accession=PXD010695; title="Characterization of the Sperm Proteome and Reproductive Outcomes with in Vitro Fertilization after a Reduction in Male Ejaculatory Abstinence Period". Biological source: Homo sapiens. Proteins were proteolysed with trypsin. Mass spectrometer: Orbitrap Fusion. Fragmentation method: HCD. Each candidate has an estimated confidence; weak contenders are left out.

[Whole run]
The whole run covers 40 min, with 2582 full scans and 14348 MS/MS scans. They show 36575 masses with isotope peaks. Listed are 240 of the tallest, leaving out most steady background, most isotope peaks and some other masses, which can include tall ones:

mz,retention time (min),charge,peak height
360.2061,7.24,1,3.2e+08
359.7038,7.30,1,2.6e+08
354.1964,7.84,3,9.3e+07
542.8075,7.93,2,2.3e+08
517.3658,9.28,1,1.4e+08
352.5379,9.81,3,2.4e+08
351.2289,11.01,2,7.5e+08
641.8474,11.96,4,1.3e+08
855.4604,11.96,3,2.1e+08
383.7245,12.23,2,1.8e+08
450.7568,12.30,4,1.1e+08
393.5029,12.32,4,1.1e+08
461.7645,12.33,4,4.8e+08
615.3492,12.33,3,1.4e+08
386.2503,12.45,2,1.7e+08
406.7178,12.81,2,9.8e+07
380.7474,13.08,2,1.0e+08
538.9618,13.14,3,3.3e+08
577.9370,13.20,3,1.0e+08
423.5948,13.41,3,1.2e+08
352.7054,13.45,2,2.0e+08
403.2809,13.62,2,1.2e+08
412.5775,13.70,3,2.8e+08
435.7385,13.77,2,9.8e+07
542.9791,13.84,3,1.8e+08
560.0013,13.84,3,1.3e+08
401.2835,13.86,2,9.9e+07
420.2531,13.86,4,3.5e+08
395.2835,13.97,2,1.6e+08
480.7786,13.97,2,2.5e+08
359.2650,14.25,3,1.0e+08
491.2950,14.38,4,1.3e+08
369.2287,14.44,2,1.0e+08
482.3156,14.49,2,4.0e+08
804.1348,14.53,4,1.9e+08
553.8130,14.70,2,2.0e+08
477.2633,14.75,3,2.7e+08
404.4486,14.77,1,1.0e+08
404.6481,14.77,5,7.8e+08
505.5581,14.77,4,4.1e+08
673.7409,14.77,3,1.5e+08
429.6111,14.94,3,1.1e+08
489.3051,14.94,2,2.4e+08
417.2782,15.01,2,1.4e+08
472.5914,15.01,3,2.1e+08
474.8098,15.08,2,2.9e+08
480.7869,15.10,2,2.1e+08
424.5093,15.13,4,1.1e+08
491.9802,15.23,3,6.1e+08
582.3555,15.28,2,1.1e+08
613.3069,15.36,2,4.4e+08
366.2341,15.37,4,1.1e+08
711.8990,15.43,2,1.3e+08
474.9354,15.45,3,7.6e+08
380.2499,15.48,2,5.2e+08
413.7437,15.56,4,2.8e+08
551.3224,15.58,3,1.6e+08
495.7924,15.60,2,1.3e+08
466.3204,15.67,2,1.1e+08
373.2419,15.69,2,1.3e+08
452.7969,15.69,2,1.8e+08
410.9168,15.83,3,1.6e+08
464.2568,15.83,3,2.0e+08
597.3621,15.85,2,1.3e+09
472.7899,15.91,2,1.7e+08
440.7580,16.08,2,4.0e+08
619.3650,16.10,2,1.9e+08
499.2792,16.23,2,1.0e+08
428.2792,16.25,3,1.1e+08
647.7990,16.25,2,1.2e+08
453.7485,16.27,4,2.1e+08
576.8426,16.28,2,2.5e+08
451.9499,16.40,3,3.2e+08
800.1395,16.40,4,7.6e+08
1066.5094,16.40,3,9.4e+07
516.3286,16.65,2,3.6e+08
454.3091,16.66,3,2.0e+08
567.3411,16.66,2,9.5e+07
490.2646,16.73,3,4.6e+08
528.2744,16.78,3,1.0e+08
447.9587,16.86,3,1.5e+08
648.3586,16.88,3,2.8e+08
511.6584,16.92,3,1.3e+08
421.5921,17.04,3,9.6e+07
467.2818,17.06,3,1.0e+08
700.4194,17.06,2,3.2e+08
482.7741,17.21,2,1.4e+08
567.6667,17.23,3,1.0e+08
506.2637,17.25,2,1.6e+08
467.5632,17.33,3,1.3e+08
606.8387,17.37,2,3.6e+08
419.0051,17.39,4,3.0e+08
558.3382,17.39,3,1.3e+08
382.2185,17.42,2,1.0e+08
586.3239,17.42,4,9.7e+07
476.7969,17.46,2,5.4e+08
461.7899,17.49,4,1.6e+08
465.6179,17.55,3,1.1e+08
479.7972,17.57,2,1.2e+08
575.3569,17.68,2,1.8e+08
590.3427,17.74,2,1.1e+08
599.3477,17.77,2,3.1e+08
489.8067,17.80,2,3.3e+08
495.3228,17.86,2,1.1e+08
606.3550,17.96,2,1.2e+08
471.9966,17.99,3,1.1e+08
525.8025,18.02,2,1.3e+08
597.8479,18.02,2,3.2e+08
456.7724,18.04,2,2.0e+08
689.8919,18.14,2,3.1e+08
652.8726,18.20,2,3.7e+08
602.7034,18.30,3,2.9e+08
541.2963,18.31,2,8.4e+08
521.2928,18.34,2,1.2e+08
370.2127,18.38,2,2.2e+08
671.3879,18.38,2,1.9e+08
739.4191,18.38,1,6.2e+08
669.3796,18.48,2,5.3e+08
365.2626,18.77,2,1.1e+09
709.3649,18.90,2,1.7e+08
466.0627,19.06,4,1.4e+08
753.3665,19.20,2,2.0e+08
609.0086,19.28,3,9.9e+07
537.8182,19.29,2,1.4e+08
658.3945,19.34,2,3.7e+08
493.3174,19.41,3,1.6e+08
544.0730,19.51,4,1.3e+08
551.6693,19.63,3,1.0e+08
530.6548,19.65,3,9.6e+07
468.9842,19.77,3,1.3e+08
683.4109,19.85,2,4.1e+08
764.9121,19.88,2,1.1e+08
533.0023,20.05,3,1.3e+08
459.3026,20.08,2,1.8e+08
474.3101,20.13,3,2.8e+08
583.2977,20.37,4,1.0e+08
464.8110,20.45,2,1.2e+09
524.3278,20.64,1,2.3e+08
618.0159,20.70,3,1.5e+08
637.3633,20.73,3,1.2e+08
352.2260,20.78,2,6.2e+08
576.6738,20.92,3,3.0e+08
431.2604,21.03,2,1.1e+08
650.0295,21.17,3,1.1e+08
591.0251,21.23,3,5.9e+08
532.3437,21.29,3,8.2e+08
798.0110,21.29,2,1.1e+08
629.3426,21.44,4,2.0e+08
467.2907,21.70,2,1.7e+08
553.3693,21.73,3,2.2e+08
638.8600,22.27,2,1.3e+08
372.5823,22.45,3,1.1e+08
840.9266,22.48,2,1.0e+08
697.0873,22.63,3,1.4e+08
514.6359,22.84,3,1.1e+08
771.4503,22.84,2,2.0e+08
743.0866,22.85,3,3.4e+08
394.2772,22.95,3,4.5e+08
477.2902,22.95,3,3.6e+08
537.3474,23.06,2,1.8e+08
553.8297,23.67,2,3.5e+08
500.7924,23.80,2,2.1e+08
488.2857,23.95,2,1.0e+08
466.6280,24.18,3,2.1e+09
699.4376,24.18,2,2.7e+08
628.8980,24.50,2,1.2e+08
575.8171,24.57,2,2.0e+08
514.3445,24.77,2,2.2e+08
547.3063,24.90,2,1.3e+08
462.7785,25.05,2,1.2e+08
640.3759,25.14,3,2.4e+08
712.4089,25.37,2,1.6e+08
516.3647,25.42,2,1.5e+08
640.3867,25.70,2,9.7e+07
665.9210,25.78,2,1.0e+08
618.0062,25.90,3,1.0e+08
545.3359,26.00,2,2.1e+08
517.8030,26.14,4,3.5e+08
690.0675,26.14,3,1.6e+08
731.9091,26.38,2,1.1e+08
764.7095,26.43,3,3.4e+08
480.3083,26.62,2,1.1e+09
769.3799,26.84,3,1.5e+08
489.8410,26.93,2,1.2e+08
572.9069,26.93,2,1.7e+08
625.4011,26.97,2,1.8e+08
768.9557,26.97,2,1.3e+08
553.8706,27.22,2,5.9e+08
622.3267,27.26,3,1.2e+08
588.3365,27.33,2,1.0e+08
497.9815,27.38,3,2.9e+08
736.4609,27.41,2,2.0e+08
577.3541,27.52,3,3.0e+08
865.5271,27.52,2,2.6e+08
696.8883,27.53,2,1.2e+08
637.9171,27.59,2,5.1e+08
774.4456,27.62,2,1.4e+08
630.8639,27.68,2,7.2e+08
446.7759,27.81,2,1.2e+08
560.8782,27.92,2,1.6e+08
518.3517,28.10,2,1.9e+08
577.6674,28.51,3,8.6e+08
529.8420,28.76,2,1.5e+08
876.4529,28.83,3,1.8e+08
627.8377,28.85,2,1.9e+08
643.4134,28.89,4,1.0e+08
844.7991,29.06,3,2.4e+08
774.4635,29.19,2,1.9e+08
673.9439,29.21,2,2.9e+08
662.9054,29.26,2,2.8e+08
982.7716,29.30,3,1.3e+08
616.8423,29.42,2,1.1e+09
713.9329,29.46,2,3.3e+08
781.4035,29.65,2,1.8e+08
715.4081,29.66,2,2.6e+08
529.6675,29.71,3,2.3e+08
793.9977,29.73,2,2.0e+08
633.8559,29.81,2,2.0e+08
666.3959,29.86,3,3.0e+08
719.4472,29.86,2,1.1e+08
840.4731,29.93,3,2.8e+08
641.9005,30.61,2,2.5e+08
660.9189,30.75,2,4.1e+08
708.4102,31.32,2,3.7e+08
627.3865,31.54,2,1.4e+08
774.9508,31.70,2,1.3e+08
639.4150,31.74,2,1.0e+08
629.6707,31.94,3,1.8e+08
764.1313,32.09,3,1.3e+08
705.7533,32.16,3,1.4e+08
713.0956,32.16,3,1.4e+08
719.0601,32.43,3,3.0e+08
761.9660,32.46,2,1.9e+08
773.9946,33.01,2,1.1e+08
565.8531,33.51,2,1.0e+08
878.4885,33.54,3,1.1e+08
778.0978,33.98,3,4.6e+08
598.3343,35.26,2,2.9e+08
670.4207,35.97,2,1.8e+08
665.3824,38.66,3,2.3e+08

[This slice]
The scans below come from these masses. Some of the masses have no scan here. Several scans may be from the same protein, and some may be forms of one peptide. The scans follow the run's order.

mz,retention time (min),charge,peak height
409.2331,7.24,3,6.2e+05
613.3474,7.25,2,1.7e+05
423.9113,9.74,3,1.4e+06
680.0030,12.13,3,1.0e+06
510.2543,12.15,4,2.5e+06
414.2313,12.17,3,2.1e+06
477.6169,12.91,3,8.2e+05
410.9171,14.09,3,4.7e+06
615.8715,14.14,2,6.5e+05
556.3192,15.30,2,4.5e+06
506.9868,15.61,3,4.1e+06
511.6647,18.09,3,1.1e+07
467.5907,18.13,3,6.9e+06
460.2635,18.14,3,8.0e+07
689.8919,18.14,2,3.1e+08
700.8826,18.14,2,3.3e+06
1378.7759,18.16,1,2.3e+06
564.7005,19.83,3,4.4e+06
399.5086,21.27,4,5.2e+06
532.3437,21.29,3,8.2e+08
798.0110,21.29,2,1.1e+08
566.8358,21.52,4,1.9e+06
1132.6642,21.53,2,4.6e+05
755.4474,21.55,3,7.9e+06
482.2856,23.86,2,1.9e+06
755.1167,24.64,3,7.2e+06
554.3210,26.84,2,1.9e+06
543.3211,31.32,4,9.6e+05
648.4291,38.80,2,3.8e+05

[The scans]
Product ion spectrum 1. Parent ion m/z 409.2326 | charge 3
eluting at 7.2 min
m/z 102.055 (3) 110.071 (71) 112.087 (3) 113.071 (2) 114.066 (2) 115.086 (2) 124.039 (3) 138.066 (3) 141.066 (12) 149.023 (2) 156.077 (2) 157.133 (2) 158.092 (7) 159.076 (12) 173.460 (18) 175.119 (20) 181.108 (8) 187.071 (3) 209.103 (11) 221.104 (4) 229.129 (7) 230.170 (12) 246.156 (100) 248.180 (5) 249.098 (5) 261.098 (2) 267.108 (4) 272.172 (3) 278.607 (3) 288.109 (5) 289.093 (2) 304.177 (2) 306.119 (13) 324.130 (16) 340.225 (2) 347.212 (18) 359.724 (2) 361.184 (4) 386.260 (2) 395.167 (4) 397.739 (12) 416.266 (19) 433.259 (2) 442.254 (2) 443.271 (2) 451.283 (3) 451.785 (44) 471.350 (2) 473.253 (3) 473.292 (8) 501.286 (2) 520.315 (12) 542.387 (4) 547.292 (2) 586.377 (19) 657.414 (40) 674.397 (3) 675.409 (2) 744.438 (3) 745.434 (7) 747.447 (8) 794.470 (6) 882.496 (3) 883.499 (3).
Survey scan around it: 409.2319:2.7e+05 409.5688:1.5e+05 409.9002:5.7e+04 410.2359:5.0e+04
Leading candidate: GEHALK(+229.16)DAR
Est. probability: 99%
From: Keratin, type II cytoskeletal 2 epidermal (KRT2, P35908) (or a close relative), a common contaminant
Fragment matches: 102.055 (Imm-E), 110.071 (Imm-H), 112.087 (Imm-R-NH3), 158.092 (y(1)-NH3), 159.076 (a(2)), 175.119 (y(1)), 181.108 (int. HA-CO), 187.071 (b(2)), 209.103 (int. HA), 229.129 (y(2)-NH3), 230.170 (cleaved tag), 246.156 (y(2)), 249.098 (int. EH-H2O), 267.108 (int. EH), 306.119 (b(3)-H2O), 324.130 (b(3)), 347.212 (y(7)+++), 359.724 (y(4)++), 361.184 (y(3)), 395.167 (b(4)), 416.266 (y(5)++), 433.259 (b(6)++), 443.271 (y(6)-NH3++), 451.785 (y(6)++), 471.350 (int. LK(+229.16)), 473.292 (int. K(+229.16)D), 520.315 (y(7)++), 542.387 (int. ALK(+229.16)), 586.377 (int. LK(+229.16)D), 657.414 (int. ALK(+229.16)D)

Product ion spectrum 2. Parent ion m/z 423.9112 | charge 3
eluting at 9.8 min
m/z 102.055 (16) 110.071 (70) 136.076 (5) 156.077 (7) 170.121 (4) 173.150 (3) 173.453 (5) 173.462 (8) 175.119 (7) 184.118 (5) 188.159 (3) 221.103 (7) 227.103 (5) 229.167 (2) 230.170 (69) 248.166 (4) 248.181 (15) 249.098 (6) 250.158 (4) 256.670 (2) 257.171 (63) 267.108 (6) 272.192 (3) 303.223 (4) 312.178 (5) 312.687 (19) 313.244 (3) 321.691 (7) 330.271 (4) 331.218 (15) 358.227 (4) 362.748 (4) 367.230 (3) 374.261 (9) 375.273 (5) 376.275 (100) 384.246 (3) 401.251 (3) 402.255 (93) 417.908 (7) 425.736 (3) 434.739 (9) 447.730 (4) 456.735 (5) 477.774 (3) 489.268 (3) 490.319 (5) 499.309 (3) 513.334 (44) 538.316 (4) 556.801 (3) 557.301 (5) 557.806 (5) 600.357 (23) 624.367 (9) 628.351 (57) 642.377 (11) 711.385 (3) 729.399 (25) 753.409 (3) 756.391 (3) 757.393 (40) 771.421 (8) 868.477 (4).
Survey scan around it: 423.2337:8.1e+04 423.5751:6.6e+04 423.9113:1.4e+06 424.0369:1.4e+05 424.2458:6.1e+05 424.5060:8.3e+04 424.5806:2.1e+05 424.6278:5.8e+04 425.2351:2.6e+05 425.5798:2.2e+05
Leading candidate: (+229.16)-TAPEEHK(+229.16)
Est. probability: 99%
From: Leucine-rich repeat-containing protein 37A2 (LRRC37A2, A6NM11) (or a close relative)
Fragment matches: 102.055 (Imm-E), 110.071 (Imm-H), 227.103 (int. PE), 230.170 (cleaved tag), 249.098 (int. EH-H2O), 257.171 (y(2)++), 267.108 (int. EH), 303.223 (a(1)), 312.687 (y(3)-H2O++), 321.691 (y(3)++), 331.218 (b(1)), 374.261 (a(2)), 376.275 (y(1)), 384.246 (b(2)-H2O), 402.255 (b(2)), 417.908 (p-H2O+++), 425.736 (y(5)-H2O++), 434.739 (y(5)++), 447.730 (b(6)++), 499.309 (b(3)), 513.334 (y(2)), 600.357 (a(4)), 624.367 (y(3)-H2O), 628.351 (b(4)), 642.377 (y(3)), 729.399 (a(5)), 753.409 (y(4)-H2O), 757.393 (b(5)), 771.421 (y(4)), 868.477 (y(5))

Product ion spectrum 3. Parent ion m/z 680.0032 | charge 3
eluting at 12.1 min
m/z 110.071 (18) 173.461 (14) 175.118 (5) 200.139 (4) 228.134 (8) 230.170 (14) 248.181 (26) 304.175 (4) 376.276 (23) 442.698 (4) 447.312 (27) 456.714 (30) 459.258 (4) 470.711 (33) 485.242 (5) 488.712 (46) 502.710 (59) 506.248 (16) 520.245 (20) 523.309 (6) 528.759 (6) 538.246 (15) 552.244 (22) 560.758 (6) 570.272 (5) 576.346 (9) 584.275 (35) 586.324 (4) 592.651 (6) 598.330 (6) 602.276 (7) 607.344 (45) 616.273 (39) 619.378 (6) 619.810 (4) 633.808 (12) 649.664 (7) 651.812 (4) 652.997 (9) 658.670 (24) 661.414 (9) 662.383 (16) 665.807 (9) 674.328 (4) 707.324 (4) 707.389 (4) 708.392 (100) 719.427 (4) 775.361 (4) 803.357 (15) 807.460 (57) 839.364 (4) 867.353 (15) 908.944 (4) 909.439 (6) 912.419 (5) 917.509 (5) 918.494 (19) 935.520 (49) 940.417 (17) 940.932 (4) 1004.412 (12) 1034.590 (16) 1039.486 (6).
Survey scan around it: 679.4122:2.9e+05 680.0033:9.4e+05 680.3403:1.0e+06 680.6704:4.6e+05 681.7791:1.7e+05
Leading candidate: (+229.16)-M(+15.99)DC(+57.02)SGAHVQVTC(+57.02)AK(+229.16)
Est. probability: 99%
From: Leucine-rich repeat-containing protein 37A2 (LRRC37A2, A6NM11) (or a close relative)
Fragment matches: 110.071 (Imm-H), 200.139 (int. VQ-CO), 228.134 (int. VQ), 230.170 (cleaved tag), 304.175 (y(3)++), 376.276 (y(1)), 447.312 (y(2)), 459.258 (y(6)-H2O++), 502.710 (b(7)++), 552.244 (b(8)++), 586.324 (y(8)++), 607.344 (y(3)), 616.273 (b(9)++), 658.670 (p-CH4SO+++), 665.807 (b(10)++), 674.328 (p-NH3+++), 707.324 (b(11)-H2O++), 708.392 (y(4)), 803.357 (b(6)-CH4SO), 807.460 (y(5)), 839.364 (a(6)), 867.353 (b(6)), 917.509 (y(6)-H2O), 918.494 (y(6)-NH3), 935.520 (y(6)), 940.417 (b(7)-CH4SO), 1004.412 (b(7)), 1034.590 (y(7)), 1039.486 (b(8)-CH4SO)

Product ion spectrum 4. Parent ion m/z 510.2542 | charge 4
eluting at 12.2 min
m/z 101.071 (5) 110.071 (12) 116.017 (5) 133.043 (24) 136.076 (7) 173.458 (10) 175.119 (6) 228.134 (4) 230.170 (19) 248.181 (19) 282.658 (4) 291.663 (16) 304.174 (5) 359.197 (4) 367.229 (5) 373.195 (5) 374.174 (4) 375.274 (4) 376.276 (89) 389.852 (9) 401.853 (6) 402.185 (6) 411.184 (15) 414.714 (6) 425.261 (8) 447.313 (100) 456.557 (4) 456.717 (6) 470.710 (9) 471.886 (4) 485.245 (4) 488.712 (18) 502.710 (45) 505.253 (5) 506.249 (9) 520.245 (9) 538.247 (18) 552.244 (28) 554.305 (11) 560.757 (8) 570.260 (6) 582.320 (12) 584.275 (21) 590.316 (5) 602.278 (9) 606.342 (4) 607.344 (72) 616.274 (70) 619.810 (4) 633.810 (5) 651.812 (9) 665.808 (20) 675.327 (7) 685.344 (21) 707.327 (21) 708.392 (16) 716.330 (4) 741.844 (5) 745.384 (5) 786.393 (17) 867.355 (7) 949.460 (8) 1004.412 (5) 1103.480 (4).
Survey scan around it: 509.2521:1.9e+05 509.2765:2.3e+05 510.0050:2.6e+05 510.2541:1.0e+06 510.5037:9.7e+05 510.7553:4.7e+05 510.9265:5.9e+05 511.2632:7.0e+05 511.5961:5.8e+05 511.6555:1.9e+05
The same neutral mass as scan 3, in a different charge state and at about the same time. Shared peaks include scan 3's b(8)++, b(9)++, b(10)++, y(1), y(2), y(3), y(3)++ and y(4).
Leading candidate: (+229.16)-M(+15.99)DC(+57.02)SGAHVQVTC(+57.02)AK(+229.16)
Est. probability: 99%
From: Leucine-rich repeat-containing protein 37A2 (LRRC37A2, A6NM11) (or a close relative)
Fragment matches: 101.071 (Imm-Q), 110.071 (Imm-H), 133.043 (Imm-C(cam)), 228.134 (int. VQ), 230.170 (cleaved tag), 304.174 (y(3)++), 376.276 (y(1)), 447.313 (y(2)), 502.710 (b(7)++), 552.244 (b(8)++), 590.316 (y(3)-NH3), 607.344 (y(3)), 616.274 (b(9)++), 665.808 (b(10)++), 707.327 (b(11)-H2O++), 708.392 (y(4)), 716.330 (b(11)++), 867.355 (b(6)), 1004.412 (b(7)), 1103.480 (b(8))
Further peaks fit a co-eluting peptide: (+229.16)-HTNYTMEHIR/3 at m/z 510.93, with 175.119 (y(1)), 425.261 (y(3)), 554.305 (y(4)), 582.320 (b(3)), 685.344 (y(5)), 745.384 (b(4)), 786.393 (y(6)), 949.460 (y(7))

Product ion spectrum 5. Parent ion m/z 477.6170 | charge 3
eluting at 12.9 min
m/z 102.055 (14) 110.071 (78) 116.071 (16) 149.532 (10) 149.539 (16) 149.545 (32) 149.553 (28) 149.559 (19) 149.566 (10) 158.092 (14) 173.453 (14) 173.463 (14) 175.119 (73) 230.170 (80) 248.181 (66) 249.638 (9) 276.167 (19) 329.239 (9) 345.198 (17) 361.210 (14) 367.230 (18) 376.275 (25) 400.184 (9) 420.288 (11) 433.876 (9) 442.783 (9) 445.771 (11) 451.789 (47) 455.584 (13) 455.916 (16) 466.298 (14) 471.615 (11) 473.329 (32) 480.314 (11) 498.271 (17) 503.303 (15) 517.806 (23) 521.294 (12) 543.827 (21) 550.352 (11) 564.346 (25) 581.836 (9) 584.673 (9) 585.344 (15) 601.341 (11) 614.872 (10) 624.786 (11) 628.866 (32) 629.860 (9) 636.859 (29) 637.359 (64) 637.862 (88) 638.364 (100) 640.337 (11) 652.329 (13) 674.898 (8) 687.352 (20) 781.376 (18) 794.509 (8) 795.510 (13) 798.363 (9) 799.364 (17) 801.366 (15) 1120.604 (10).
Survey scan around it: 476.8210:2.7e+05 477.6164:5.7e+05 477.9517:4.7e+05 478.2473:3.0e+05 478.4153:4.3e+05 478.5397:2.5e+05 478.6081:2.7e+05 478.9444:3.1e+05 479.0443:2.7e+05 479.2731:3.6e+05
Leading candidate: (+229.16)-DK(+229.16)LSPQER
Est. probability: 90%
From: Leucine-rich repeat-containing protein 37A2 (LRRC37A2, A6NM11) (or a close relative)
Fragment matches: 102.055 (Imm-E), 158.092 (y(1)-NH3), 175.119 (y(1)), 230.170 (cleaved tag), 345.198 (b(1)), 442.783 (b(4)-H2O++), 451.789 (b(4)++), 471.615 (p-H2O+++), 543.827 (y(7)++), 564.346 (b(6)++), 628.866 (b(7)++)

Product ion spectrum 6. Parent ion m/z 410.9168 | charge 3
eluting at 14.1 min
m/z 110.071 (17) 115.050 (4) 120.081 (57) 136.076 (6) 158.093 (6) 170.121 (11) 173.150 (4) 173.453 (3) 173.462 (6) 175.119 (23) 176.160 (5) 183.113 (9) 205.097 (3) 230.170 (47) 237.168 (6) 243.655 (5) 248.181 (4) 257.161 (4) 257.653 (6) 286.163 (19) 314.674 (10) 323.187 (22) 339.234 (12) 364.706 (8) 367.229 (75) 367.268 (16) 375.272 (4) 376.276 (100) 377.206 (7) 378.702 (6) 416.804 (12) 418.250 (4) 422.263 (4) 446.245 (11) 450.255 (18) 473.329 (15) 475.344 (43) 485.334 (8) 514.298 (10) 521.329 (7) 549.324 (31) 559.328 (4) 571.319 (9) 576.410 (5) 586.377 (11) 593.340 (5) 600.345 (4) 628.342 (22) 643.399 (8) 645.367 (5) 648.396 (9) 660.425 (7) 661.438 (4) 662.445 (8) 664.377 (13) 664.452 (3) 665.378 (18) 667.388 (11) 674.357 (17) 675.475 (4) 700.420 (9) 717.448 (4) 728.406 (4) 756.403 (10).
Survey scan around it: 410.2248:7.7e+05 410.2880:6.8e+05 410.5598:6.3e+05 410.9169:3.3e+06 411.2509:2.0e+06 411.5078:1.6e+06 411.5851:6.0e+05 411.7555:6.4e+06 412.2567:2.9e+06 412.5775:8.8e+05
Leading candidate: (+229.16)-HFGGQVK(+229.16)
Est. probability: 99%
From: Klotho (KL, Q9UEF7)
Fragment matches: 110.071 (Imm-H), 115.050 (int. GG), 120.081 (Imm-F), 205.097 (int. FG), 230.170 (cleaved tag), 257.653 (b(2)++), 286.163 (b(3)++), 314.674 (b(4)++), 339.234 (a(1)), 367.229 (b(1)), 376.276 (y(1)), 378.702 (b(5)++), 475.344 (y(2)), 514.298 (b(2)), 571.319 (b(3)), 586.377 (y(3)-NH3), 600.345 (a(4)), 628.342 (b(4)), 643.399 (y(4)-NH3), 660.425 (y(4)), 700.420 (y(5)-NH3), 717.448 (y(5)), 728.406 (a(5)), 756.403 (b(5))

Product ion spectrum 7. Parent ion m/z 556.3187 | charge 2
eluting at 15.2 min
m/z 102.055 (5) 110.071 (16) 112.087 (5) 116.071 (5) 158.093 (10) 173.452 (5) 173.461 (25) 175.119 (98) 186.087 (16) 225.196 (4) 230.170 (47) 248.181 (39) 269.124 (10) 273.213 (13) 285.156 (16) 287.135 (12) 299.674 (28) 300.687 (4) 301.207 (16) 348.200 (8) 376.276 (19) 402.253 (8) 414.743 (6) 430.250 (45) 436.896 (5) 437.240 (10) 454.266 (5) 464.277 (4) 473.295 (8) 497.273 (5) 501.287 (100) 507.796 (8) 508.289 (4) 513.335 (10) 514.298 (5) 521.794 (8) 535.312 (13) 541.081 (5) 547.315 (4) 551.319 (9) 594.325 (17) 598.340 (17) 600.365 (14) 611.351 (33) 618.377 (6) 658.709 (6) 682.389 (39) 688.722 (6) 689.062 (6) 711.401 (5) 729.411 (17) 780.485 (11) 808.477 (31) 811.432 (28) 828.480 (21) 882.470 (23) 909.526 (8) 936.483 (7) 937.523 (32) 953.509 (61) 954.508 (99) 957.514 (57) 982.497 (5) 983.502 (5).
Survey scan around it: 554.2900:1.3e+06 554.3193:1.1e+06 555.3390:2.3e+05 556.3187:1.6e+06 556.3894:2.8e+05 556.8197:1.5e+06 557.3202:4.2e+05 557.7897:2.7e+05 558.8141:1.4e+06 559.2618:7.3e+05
Leading candidate: (+229.16)-AEAPPLER
Est. probability: 99%
From: Interferon-inducible double-stranded RNA-dependent protein kinase activator A (PRKRA, O75569)
Fragment matches: 102.055 (Imm-E), 112.087 (Imm-R-NH3), 158.093 (y(1)-NH3), 175.119 (y(1)), 230.170 (cleaved tag), 273.213 (a(1)), 287.135 (y(2)-NH3), 301.207 (b(1)), 402.253 (a(2)), 430.250 (b(2)), 437.240 (int. PPLE), 473.295 (a(3)), 497.273 (y(4)-NH3), 501.287 (b(3)), 514.298 (y(4)), 547.315 (p-H2O++), 594.325 (y(5)-NH3), 598.340 (b(4)), 611.351 (y(5)), 682.389 (y(6)), 780.485 (a(6)), 808.477 (b(6)), 811.432 (y(7)), 909.526 (a(7)), 937.523 (b(7))

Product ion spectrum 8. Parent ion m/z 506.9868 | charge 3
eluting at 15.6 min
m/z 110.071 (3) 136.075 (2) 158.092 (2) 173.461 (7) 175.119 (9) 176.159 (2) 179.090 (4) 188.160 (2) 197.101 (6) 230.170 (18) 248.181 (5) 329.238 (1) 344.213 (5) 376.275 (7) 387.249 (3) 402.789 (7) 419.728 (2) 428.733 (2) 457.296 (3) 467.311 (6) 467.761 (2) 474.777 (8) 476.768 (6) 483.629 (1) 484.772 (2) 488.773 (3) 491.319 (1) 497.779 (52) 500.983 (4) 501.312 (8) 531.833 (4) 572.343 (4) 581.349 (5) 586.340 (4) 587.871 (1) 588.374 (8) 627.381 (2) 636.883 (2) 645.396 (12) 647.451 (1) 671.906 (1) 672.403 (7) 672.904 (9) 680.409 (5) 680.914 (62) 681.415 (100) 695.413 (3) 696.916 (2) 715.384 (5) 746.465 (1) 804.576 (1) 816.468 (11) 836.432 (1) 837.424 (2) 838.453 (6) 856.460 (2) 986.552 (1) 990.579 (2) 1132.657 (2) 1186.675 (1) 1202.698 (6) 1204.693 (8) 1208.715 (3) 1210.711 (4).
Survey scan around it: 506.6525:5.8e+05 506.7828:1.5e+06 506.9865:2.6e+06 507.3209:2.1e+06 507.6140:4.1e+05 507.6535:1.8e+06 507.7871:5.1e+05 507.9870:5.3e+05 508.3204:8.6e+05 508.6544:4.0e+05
Leading candidate: (+229.16)-NLEEAK(+229.16)K(+229.16)
Est. probability: 90%
From: Clusterin (CLU, P10909) (or a close relative)
Fragment matches: 230.170 (cleaved tag), 344.213 (b(1)), 376.275 (y(1)), 402.789 (y(3)++), 457.296 (b(2)), 467.311 (y(4)++), 500.983 (p-H2O+++), 501.312 (p-NH3+++), 531.833 (y(5)++), 572.343 (b(6)++), 586.340 (b(3)), 588.374 (y(6)++), 715.384 (b(4)), 804.576 (y(3))

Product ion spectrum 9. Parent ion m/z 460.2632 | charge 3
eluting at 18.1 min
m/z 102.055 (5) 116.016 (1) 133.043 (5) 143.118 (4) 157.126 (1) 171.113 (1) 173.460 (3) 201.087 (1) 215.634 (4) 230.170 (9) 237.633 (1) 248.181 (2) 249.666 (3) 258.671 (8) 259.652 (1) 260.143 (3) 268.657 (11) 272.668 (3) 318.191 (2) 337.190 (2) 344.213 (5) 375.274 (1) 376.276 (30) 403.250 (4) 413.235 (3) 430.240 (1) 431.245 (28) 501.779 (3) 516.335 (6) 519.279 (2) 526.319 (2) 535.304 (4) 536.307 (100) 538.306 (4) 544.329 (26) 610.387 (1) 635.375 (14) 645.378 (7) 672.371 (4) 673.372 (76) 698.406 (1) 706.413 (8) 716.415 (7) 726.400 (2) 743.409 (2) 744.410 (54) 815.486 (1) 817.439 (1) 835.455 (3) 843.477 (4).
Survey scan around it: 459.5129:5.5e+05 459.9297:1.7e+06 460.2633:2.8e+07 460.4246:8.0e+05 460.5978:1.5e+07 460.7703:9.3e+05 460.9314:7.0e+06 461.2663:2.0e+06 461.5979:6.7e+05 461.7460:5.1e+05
Leading candidate: (+229.16)-NSIEAVC(+57.02)K(+229.16)
Est. probability: 99%
From: Leucine-rich repeat-containing protein 37A2 (LRRC37A2, A6NM11) (or a close relative)
Fragment matches: 102.055 (Imm-E), 133.043 (Imm-C(cam)), 143.118 (int. AV-CO), 171.113 (int. AV), 201.087 (int. EA), 230.170 (cleaved tag), 260.143 (y(2)-NH3++), 268.657 (y(2)++), 318.191 (y(3)++), 344.213 (b(1)), 376.276 (y(1)), 403.250 (a(2)), 413.235 (b(2)-H2O), 431.245 (b(2)), 516.335 (a(3)), 519.279 (y(2)-NH3), 526.319 (b(3)-H2O), 536.307 (y(2)), 544.329 (b(3)), 635.375 (y(3)), 645.378 (a(4)), 673.372 (b(4)), 706.413 (y(4)), 716.415 (a(5)), 726.400 (b(5)-H2O), 744.410 (b(5)), 815.486 (a(6)), 817.439 (y(5)-H2O), 835.455 (y(5)), 843.477 (b(6))

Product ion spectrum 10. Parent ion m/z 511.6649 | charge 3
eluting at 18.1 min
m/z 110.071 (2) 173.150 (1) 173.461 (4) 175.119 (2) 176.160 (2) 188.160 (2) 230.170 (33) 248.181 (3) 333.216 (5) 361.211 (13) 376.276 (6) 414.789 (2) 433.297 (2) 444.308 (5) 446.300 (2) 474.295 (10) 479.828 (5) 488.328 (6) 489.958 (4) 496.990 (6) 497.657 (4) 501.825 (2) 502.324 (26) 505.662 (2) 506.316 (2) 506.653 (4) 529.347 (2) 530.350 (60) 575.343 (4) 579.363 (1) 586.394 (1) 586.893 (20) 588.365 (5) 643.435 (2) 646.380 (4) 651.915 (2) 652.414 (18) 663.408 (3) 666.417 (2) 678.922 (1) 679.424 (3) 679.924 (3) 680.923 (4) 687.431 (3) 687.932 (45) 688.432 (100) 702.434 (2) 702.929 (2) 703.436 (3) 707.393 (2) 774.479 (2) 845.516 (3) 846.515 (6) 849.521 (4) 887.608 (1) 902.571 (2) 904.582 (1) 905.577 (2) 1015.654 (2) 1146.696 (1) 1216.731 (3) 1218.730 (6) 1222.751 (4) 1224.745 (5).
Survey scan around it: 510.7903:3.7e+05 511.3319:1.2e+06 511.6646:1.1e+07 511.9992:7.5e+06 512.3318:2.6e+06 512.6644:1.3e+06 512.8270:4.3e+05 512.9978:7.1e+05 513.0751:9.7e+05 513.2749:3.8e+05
Leading candidate: (+229.16)-MITAK(+229.16)PGK(+229.16)
Est. probability: 99%
From: Interferon-inducible double-stranded RNA-dependent protein kinase activator A (PRKRA, O75569)
Fragment matches: 230.170 (cleaved tag), 333.216 (a(1)), 361.211 (b(1)), 376.276 (y(1)), 433.297 (y(2)), 444.308 (y(4)++), 446.300 (a(2)), 474.295 (b(2)), 479.828 (y(5)++), 502.324 (b(5)++), 505.662 (p-H2O+++), 530.350 (y(3)), 575.343 (b(3)), 579.363 (b(7)++), 586.893 (y(7)++), 643.435 (int. ITAK(+229.16)), 646.380 (b(4)), 887.608 (y(4))

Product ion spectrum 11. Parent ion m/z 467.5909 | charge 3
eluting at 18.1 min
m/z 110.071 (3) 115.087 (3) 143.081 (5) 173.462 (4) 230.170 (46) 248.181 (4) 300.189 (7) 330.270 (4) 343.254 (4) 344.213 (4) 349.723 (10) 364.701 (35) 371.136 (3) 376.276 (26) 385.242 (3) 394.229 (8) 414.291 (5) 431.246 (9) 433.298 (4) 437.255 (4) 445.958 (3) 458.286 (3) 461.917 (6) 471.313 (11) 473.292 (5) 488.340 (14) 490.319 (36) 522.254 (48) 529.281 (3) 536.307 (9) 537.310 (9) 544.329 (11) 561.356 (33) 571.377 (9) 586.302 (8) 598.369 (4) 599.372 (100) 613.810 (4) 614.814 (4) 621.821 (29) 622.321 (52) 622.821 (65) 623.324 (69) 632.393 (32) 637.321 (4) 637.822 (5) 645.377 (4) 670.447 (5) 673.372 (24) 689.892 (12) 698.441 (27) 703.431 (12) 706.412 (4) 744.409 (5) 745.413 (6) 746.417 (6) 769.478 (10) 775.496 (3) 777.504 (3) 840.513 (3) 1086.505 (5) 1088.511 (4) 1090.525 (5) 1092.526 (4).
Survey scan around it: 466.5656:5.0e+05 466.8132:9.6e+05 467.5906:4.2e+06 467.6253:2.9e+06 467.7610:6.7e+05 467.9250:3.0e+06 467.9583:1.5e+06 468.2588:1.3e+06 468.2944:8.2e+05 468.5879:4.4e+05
Leading candidate: no peptide assigned

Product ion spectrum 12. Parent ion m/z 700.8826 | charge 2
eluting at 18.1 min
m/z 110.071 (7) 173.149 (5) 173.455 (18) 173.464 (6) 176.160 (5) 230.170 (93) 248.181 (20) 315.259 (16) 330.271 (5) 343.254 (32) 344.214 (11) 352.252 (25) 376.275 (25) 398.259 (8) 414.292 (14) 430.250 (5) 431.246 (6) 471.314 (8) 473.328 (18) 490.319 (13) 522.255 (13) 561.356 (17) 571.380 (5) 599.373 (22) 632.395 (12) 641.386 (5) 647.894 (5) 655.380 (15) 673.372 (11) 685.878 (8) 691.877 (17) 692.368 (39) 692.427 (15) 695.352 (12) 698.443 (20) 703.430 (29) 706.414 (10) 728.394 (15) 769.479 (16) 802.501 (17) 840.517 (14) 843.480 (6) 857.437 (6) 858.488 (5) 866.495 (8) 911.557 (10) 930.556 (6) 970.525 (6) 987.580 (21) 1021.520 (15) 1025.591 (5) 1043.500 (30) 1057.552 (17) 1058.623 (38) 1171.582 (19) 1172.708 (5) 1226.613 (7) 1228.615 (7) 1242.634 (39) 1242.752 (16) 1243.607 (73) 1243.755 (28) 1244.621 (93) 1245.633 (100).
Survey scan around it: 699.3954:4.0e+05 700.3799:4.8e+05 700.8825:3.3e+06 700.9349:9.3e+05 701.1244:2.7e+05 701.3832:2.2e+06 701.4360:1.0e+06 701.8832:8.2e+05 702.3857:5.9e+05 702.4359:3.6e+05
Leading candidate: (+229.16)-NSIEAVC(+57.02)K(+229.16) + a sodium ion in place of a proton (+21.982 Da) (site open)
Est. probability: 40%
From: Leucine-rich repeat-containing protein 37A2 (LRRC37A2, A6NM11) (or a close relative), if the peptide is right
Fragment matches: 230.170 (cleaved tag), 344.214 (b(1)), 376.275 (y(1)), 431.246 (b(2)), 691.877 (p-H2O++), 692.368 (p-NH3++), 695.352 (b(4)), 706.414 (y(4)), 857.437 (y(5)), 970.525 (y(6)), 1057.552 (y(7))

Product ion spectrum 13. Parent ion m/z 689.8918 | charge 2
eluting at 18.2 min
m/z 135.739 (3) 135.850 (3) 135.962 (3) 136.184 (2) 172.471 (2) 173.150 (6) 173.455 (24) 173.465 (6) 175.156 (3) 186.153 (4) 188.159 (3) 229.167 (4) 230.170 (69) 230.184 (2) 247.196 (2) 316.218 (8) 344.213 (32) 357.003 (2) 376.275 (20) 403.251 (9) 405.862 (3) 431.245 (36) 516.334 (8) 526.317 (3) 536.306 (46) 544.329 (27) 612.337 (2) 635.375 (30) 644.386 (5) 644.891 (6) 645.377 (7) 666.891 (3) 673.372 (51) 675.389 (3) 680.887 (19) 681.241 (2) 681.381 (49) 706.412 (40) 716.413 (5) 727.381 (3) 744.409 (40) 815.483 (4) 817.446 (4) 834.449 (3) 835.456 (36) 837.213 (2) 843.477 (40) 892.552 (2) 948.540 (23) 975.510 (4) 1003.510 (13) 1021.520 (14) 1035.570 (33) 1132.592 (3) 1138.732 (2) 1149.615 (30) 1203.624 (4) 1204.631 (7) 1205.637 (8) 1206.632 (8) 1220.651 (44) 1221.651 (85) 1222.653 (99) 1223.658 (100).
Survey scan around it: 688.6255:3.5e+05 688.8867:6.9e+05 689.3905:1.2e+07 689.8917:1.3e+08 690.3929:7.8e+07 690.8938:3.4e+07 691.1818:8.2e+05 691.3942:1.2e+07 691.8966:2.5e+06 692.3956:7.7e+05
Same neutral mass as scan 9, at another charge and at about the same time. Shared peaks include scan 9's b(4), b(5), b(6), y(1), y(2), y(3), y(4) and y(5).
Leading candidate: (+229.16)-NSIEAVC(+57.02)K(+229.16)
Est. probability: 99%
From: Leucine-rich repeat-containing protein 37A2 (LRRC37A2, A6NM11) (or a close relative)
Fragment matches: 230.170 (cleaved tag), 316.218 (a(1)), 344.213 (b(1)), 376.275 (y(1)), 403.251 (a(2)), 431.245 (b(2)), 516.334 (a(3)), 526.317 (b(3)-H2O), 536.306 (y(2)), 544.329 (b(3)), 635.375 (y(3)), 645.377 (a(4)), 673.372 (b(4)), 680.887 (p-H2O++), 681.381 (p-NH3++), 706.412 (y(4)), 716.413 (a(5)), 727.381 (b(5)-NH3), 744.409 (b(5)), 815.483 (a(6)), 817.446 (y(5)-H2O), 835.456 (y(5)), 843.477 (b(6)), 948.540 (y(6)), 975.510 (a(7)), 1003.510 (b(7)), 1035.570 (y(7))

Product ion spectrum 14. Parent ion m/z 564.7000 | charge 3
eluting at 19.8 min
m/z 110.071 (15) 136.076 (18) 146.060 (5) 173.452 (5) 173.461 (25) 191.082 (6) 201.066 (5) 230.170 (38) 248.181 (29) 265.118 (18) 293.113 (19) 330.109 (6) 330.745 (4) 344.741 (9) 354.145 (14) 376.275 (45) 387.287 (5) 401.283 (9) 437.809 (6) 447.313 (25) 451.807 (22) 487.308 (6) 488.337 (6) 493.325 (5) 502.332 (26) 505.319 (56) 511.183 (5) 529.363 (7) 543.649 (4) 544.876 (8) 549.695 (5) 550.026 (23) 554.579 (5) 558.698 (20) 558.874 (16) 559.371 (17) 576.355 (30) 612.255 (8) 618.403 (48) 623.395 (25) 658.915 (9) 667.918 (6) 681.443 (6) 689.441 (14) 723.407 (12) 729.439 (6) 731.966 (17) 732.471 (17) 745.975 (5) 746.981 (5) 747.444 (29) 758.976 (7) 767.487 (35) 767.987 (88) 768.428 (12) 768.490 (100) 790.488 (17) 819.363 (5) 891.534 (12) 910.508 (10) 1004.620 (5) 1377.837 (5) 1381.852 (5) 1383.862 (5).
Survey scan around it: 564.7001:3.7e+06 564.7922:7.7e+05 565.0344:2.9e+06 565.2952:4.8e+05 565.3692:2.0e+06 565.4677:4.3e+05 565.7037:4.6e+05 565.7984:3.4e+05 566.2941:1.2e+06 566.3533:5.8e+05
Leading candidate: (+229.16)-TK(+229.16)LTTIEAK(+229.16)
Est. probability: 99%
From: Dynein regulatory complex protein 10 (IQCD, Q96DY2)
Fragment matches: 230.170 (cleaved tag), 344.741 (b(2)++), 376.275 (y(1)), 401.283 (b(3)++), 447.313 (y(2)), 451.807 (b(4)++), 493.325 (b(5)-H2O++), 502.332 (b(5)++), 558.698 (p-H2O+++), 558.874 (b(6)++), 559.371 (b(6)++ isotope), 576.355 (y(3)), 623.395 (b(7)++), 658.915 (b(8)++), 681.443 (y(8)++), 689.441 (y(4)), 790.488 (y(5)), 891.534 (y(6)), 1004.620 (y(7))

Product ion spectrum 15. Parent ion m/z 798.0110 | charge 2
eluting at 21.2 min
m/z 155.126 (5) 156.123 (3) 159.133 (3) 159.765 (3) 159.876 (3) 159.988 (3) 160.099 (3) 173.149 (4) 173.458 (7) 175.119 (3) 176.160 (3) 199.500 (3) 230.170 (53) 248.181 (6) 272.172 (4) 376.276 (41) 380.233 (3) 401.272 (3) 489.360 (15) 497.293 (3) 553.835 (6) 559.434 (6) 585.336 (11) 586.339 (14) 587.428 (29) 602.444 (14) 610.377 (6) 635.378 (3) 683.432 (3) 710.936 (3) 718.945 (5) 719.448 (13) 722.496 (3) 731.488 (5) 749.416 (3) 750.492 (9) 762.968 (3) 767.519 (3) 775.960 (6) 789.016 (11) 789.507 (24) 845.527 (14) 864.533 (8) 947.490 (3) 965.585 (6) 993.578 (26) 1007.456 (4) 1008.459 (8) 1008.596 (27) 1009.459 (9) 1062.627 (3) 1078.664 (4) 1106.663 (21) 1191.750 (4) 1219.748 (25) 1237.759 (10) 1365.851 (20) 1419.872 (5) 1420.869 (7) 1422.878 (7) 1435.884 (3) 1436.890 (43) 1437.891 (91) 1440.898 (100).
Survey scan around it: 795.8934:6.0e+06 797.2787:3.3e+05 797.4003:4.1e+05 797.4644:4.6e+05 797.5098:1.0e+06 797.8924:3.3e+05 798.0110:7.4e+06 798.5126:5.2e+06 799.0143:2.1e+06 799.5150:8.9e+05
Leading candidate: (+229.16)-K(+229.16)YNELLK(+229.16)
Est. probability: 99%
From: Clusterin (CLU, P10909)
Fragment matches: 230.170 (cleaved tag), 376.276 (y(1)), 489.360 (y(2)), 497.293 (b(4)++), 553.835 (b(5)++), 559.434 (a(1)), 587.428 (b(1)), 602.444 (y(3)), 610.377 (b(6)++), 722.496 (a(2)), 731.488 (y(4)), 750.492 (b(2)), 845.527 (y(5)), 864.533 (b(3)), 965.585 (a(4)), 993.578 (b(4)), 1008.596 (y(6)), 1078.664 (a(5)), 1106.663 (b(5)), 1191.750 (a(6)), 1219.748 (b(6))

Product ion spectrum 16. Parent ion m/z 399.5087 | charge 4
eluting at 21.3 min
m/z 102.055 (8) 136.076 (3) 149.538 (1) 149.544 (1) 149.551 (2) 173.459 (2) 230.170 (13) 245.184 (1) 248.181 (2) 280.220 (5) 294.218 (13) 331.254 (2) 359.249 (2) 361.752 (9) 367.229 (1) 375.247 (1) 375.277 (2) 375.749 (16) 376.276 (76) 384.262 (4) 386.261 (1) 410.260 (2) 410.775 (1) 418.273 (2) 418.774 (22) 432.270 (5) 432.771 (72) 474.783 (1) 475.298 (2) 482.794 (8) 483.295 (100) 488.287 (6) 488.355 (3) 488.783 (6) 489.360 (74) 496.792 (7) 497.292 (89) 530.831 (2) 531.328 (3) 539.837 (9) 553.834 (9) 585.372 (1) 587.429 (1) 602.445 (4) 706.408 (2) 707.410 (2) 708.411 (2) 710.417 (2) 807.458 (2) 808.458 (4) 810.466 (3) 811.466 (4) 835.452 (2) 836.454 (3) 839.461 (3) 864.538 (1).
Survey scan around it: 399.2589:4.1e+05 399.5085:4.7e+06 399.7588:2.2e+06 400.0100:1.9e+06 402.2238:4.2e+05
The same neutral mass as scan 15, in a different charge state and at about the same time. Shared peaks include scan 15's b(1), b(3), b(4)++, b(5)++, y(1), y(2) and y(3).
Leading candidate: (+229.16)-K(+229.16)YNELLK(+229.16)
Est. probability: 99%
From: Clusterin (CLU, P10909)
Fragment matches: 102.055 (Imm-E), 136.076 (Imm-Y), 230.170 (cleaved tag), 245.184 (y(2)++), 294.218 (b(1)++), 359.249 (y(1)-NH3), 375.749 (b(2)++), 376.276 (y(1)), 432.771 (b(3)++), 488.287 (b(4)-H2O++), 488.783 (b(4)-NH3++), 489.360 (y(2)), 497.292 (b(4)++), 553.834 (b(5)++), 587.429 (b(1)), 602.445 (y(3)), 864.538 (b(3))

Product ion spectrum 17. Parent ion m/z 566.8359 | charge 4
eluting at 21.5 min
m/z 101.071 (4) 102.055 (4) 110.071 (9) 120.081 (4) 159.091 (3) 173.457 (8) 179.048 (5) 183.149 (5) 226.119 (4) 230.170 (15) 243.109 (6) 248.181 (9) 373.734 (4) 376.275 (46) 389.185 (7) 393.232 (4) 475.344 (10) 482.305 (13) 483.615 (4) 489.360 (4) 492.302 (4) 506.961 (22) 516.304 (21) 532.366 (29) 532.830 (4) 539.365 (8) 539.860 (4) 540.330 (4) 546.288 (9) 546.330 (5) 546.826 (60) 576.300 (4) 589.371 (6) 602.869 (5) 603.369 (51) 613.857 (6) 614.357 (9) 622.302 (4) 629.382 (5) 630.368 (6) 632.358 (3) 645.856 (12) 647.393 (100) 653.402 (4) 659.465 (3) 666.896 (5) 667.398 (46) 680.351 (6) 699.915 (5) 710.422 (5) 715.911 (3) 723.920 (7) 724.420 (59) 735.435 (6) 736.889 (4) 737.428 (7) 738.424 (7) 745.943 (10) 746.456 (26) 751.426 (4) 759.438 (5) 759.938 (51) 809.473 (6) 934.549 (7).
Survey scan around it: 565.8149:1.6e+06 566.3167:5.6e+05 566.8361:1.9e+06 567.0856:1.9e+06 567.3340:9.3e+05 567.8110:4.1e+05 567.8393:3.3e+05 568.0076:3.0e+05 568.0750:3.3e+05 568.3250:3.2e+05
Leading candidate: (+229.16)-YVNK(+229.16)EIQNAVN(+0.98)GVK(+229.16)
Est. probability: 99%
From: Clusterin (CLU, P10909)
Fragment matches: 101.071 (Imm-Q), 102.055 (Imm-E), 230.170 (cleaved tag), 243.109 (int. QN), 373.734 (y(5)++), 376.275 (y(1)), 393.232 (b(1)), 475.344 (y(2)), 482.305 (b(4)++), 492.302 (b(2)), 532.366 (y(3)), 546.826 (b(5)++), 603.369 (b(6)++), 629.382 (y(4)-H2O), 630.368 (y(4)-NH3), 647.393 (y(4)), 667.398 (b(7)++), 715.911 (b(8)-NH3++), 724.420 (b(8)++), 746.456 (y(5)), 751.426 (b(9)-NH3++), 759.938 (b(9)++), 809.473 (b(10)++)

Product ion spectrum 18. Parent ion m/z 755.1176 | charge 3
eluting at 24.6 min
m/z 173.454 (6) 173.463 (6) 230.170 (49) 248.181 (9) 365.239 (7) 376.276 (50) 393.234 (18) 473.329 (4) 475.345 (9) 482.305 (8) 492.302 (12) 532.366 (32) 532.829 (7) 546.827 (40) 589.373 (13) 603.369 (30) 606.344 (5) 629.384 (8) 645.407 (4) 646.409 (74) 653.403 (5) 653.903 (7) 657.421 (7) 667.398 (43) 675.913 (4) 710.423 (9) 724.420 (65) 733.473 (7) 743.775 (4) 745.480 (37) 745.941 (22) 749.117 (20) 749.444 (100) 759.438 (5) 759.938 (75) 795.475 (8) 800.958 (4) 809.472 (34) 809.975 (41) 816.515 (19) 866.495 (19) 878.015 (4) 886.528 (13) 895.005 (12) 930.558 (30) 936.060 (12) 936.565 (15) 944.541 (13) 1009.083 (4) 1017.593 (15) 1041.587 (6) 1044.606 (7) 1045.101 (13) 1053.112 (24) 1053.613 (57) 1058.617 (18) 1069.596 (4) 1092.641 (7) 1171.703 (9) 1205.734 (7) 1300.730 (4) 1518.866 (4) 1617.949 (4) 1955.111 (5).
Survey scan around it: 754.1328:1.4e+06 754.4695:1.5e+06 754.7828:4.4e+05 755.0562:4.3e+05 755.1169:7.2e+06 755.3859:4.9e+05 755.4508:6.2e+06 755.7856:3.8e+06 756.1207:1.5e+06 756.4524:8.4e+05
Relative to scan 17, this peptide measures about 0.98 Da lighter. Shared peaks include that scan's b(6)++, b(7)++, b(8)++, b(9)++, b(10)++, y(1), y(2) and y(3). Shifted by that mass: that scan's y(4) to 646.409, y(5) to 745.480.
Leading candidate: (+229.16)-YVNK(+229.16)EIQNAVNGVK(+229.16)
Est. probability: 99%
From: Clusterin (CLU, P10909)
Fragment matches: 230.170 (cleaved tag), 365.239 (a(1)), 376.276 (y(1)), 393.234 (b(1)), 475.345 (y(2)), 482.305 (b(4)++), 492.302 (b(2)), 532.366 (y(3)), 546.827 (b(5)++), 603.369 (b(6)++), 606.344 (b(3)), 629.384 (y(4)-NH3), 646.409 (y(4)), 667.398 (b(7)++), 724.420 (b(8)++), 745.480 (y(5)), 749.117 (p-H2O+++), 749.444 (p-NH3+++), 759.938 (b(9)++), 800.958 (b(10)-NH3++), 809.472 (b(10)++), 809.975 (b(10)++ isotope), 816.515 (y(6)), 866.495 (b(11)++), 878.015 (y(12)-NH3++), 886.528 (y(12)++), 895.005 (b(12)++), 930.558 (y(7)), 936.060 (y(13)++), 936.565 (y(13)++ isotope), 944.541 (b(13)++), 1041.587 (y(8)-NH3), 1058.617 (y(8)), 1092.641 (b(5)), 1171.703 (y(9)), 1205.734 (b(6)), 1518.866 (b(9)), 1617.949 (b(10))

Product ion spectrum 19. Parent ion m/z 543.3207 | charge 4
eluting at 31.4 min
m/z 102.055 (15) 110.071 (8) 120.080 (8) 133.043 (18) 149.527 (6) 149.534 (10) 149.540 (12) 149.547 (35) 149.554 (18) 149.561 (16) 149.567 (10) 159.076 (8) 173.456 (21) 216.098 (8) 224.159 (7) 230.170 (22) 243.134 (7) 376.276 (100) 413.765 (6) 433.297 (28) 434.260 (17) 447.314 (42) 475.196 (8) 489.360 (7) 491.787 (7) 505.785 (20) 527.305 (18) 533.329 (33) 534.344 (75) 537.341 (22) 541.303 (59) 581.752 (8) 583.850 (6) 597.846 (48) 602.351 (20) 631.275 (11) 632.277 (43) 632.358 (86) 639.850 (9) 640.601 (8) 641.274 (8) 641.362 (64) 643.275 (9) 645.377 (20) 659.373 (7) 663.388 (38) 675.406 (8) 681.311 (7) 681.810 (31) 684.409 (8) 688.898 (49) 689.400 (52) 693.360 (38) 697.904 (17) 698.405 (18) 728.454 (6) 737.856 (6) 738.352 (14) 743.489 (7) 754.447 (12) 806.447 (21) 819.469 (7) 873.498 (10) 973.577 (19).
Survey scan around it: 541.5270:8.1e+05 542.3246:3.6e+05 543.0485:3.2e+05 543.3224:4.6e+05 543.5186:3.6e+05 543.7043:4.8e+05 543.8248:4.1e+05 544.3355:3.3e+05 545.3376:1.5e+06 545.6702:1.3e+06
Leading candidate: WK(+229.16)DLTHAISILESAK(+229.16)
Est. probability: 99%
From: Leucine-rich repeat-containing protein 37A2 (LRRC37A2, A6NM11) (or a close relative)
Fragment matches: 102.055 (Imm-E), 110.071 (Imm-H), 159.076 (int. SA), 224.159 (y(2)++), 230.170 (cleaved tag), 243.134 (int. LE), 376.276 (y(1)), 447.314 (y(2)), 505.785 (b(6)++), 534.344 (y(3)), 541.303 (b(7)++), 597.846 (b(8)++), 632.358 (b(9)-H2O++), 641.362 (b(9)++), 645.377 (y(4)-H2O), 659.373 (b(3)), 663.388 (y(4)), 688.898 (b(10)-H2O++), 689.400 (b(10)-H2O++ isotope), 697.904 (b(10)++), 698.405 (b(10)++ isotope), 754.447 (b(11)++), 873.498 (b(5))

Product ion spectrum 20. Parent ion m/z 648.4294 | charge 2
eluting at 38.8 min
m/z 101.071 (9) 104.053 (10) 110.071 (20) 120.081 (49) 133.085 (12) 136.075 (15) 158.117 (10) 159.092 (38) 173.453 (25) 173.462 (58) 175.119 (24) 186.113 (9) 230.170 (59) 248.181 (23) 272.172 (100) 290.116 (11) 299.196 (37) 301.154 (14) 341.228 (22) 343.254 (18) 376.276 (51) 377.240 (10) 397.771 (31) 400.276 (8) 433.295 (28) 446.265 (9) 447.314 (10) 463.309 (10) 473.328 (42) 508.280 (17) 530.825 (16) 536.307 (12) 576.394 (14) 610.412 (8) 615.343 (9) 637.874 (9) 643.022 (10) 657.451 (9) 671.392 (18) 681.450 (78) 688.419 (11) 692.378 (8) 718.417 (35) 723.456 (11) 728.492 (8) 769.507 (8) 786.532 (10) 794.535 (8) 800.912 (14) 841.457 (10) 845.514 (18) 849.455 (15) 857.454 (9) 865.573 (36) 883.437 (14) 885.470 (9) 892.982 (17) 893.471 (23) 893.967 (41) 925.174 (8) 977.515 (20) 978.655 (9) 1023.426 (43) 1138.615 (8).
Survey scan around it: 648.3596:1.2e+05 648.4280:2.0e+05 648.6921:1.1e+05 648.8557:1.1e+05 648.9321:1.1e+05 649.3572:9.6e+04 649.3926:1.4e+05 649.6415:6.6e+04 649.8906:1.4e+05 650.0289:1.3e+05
Leading candidate: no peptide assigned

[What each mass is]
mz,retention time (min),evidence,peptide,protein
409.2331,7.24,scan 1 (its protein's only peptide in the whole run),GEHALK(+229.16)DAR,"KRT2 (or a close relative), a contaminant (rests on one peptide)"
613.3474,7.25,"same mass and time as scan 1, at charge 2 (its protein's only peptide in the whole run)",GEHALK(+229.16)DAR,"KRT2 (or a close relative), a contaminant (rests on one peptide)"
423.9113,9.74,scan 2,(+229.16)-TAPEEHK(+229.16),LRRC37A2 (or a close relative)
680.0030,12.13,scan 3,(+229.16)-M(+15.99)DC(+57.02)SGAHVQVTC(+57.02)AK(+229.16),LRRC37A2 (or a close relative)
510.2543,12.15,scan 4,(+229.16)-M(+15.99)DC(+57.02)SGAHVQVTC(+57.02)AK(+229.16),LRRC37A2 (or a close relative)
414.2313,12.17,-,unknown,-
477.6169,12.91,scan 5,(+229.16)-DK(+229.16)LSPQER,LRRC37A2 (or a close relative)
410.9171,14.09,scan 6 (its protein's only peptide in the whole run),(+229.16)-HFGGQVK(+229.16),KL (rests on one peptide)
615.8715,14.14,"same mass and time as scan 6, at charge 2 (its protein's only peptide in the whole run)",(+229.16)-HFGGQVK(+229.16),KL (rests on one peptide)
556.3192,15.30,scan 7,(+229.16)-AEAPPLER,PRKRA
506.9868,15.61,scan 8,(+229.16)-NLEEAK(+229.16)K(+229.16),CLU (or a close relative)
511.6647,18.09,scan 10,(+229.16)-MITAK(+229.16)PGK(+229.16),PRKRA
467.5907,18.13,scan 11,unknown,-
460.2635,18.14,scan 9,(+229.16)-NSIEAVC(+57.02)K(+229.16),LRRC37A2 (or a close relative)
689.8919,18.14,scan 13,(+229.16)-NSIEAVC(+57.02)K(+229.16),LRRC37A2 (or a close relative)
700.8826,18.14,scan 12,"(+229.16)-NSIEAVC(+57.02)K(+229.16) plus a sodium ion in place of a proton (+21.982 Da), site not determined (only a guess)","LRRC37A2 (or a close relative), if the peptide is right"
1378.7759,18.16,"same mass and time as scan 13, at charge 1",(+229.16)-NSIEAVC(+57.02)K(+229.16),LRRC37A2 (or a close relative)
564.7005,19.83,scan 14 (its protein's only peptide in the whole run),(+229.16)-TK(+229.16)LTTIEAK(+229.16),IQCD (rests on one peptide)
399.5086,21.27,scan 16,(+229.16)-K(+229.16)YNELLK(+229.16),CLU
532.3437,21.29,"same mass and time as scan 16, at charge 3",(+229.16)-K(+229.16)YNELLK(+229.16),CLU
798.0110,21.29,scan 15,(+229.16)-K(+229.16)YNELLK(+229.16),CLU
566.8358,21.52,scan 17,(+229.16)-YVNK(+229.16)EIQNAVN(+0.98)GVK(+229.16),CLU
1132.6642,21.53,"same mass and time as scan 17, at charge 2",(+229.16)-YVNK(+229.16)EIQNAVN(+0.98)GVK(+229.16),CLU
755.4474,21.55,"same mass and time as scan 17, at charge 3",(+229.16)-YVNK(+229.16)EIQNAVN(+0.98)GVK(+229.16),CLU
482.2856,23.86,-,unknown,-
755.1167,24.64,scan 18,(+229.16)-YVNK(+229.16)EIQNAVNGVK(+229.16),CLU
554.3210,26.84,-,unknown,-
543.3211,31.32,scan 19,WK(+229.16)DLTHAISILESAK(+229.16),LRRC37A2 (or a close relative)
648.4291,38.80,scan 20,unknown,-

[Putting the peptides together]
- Scans 2, 3, 4, 5, 9, 13 and 19: 5 peptides of Leucine-rich repeat-containing protein 37A2 (LRRC37A2, A6NM11). These scans cover residues 135-142, 817-823, 1033-1040, 1272-1286 and 1503-1516 of its 1700 residues. Each could also come from a close relative. Scan 12 may belong here too.
- Scans 7 and 10: 2 peptides of Interferon-inducible double-stranded RNA-dependent protein kinase activator A (PRKRA, O75569). These scans cover residues 8-15 and 26-33 of its 313 residues.
- Scans 8, 15, 16, 17 and 18: 3 peptides of Clusterin (CLU, P10909). These scans cover residues 41-54, 73-79 and 340-346 of its 449 residues. 1 of the peptides could also come from a close relative.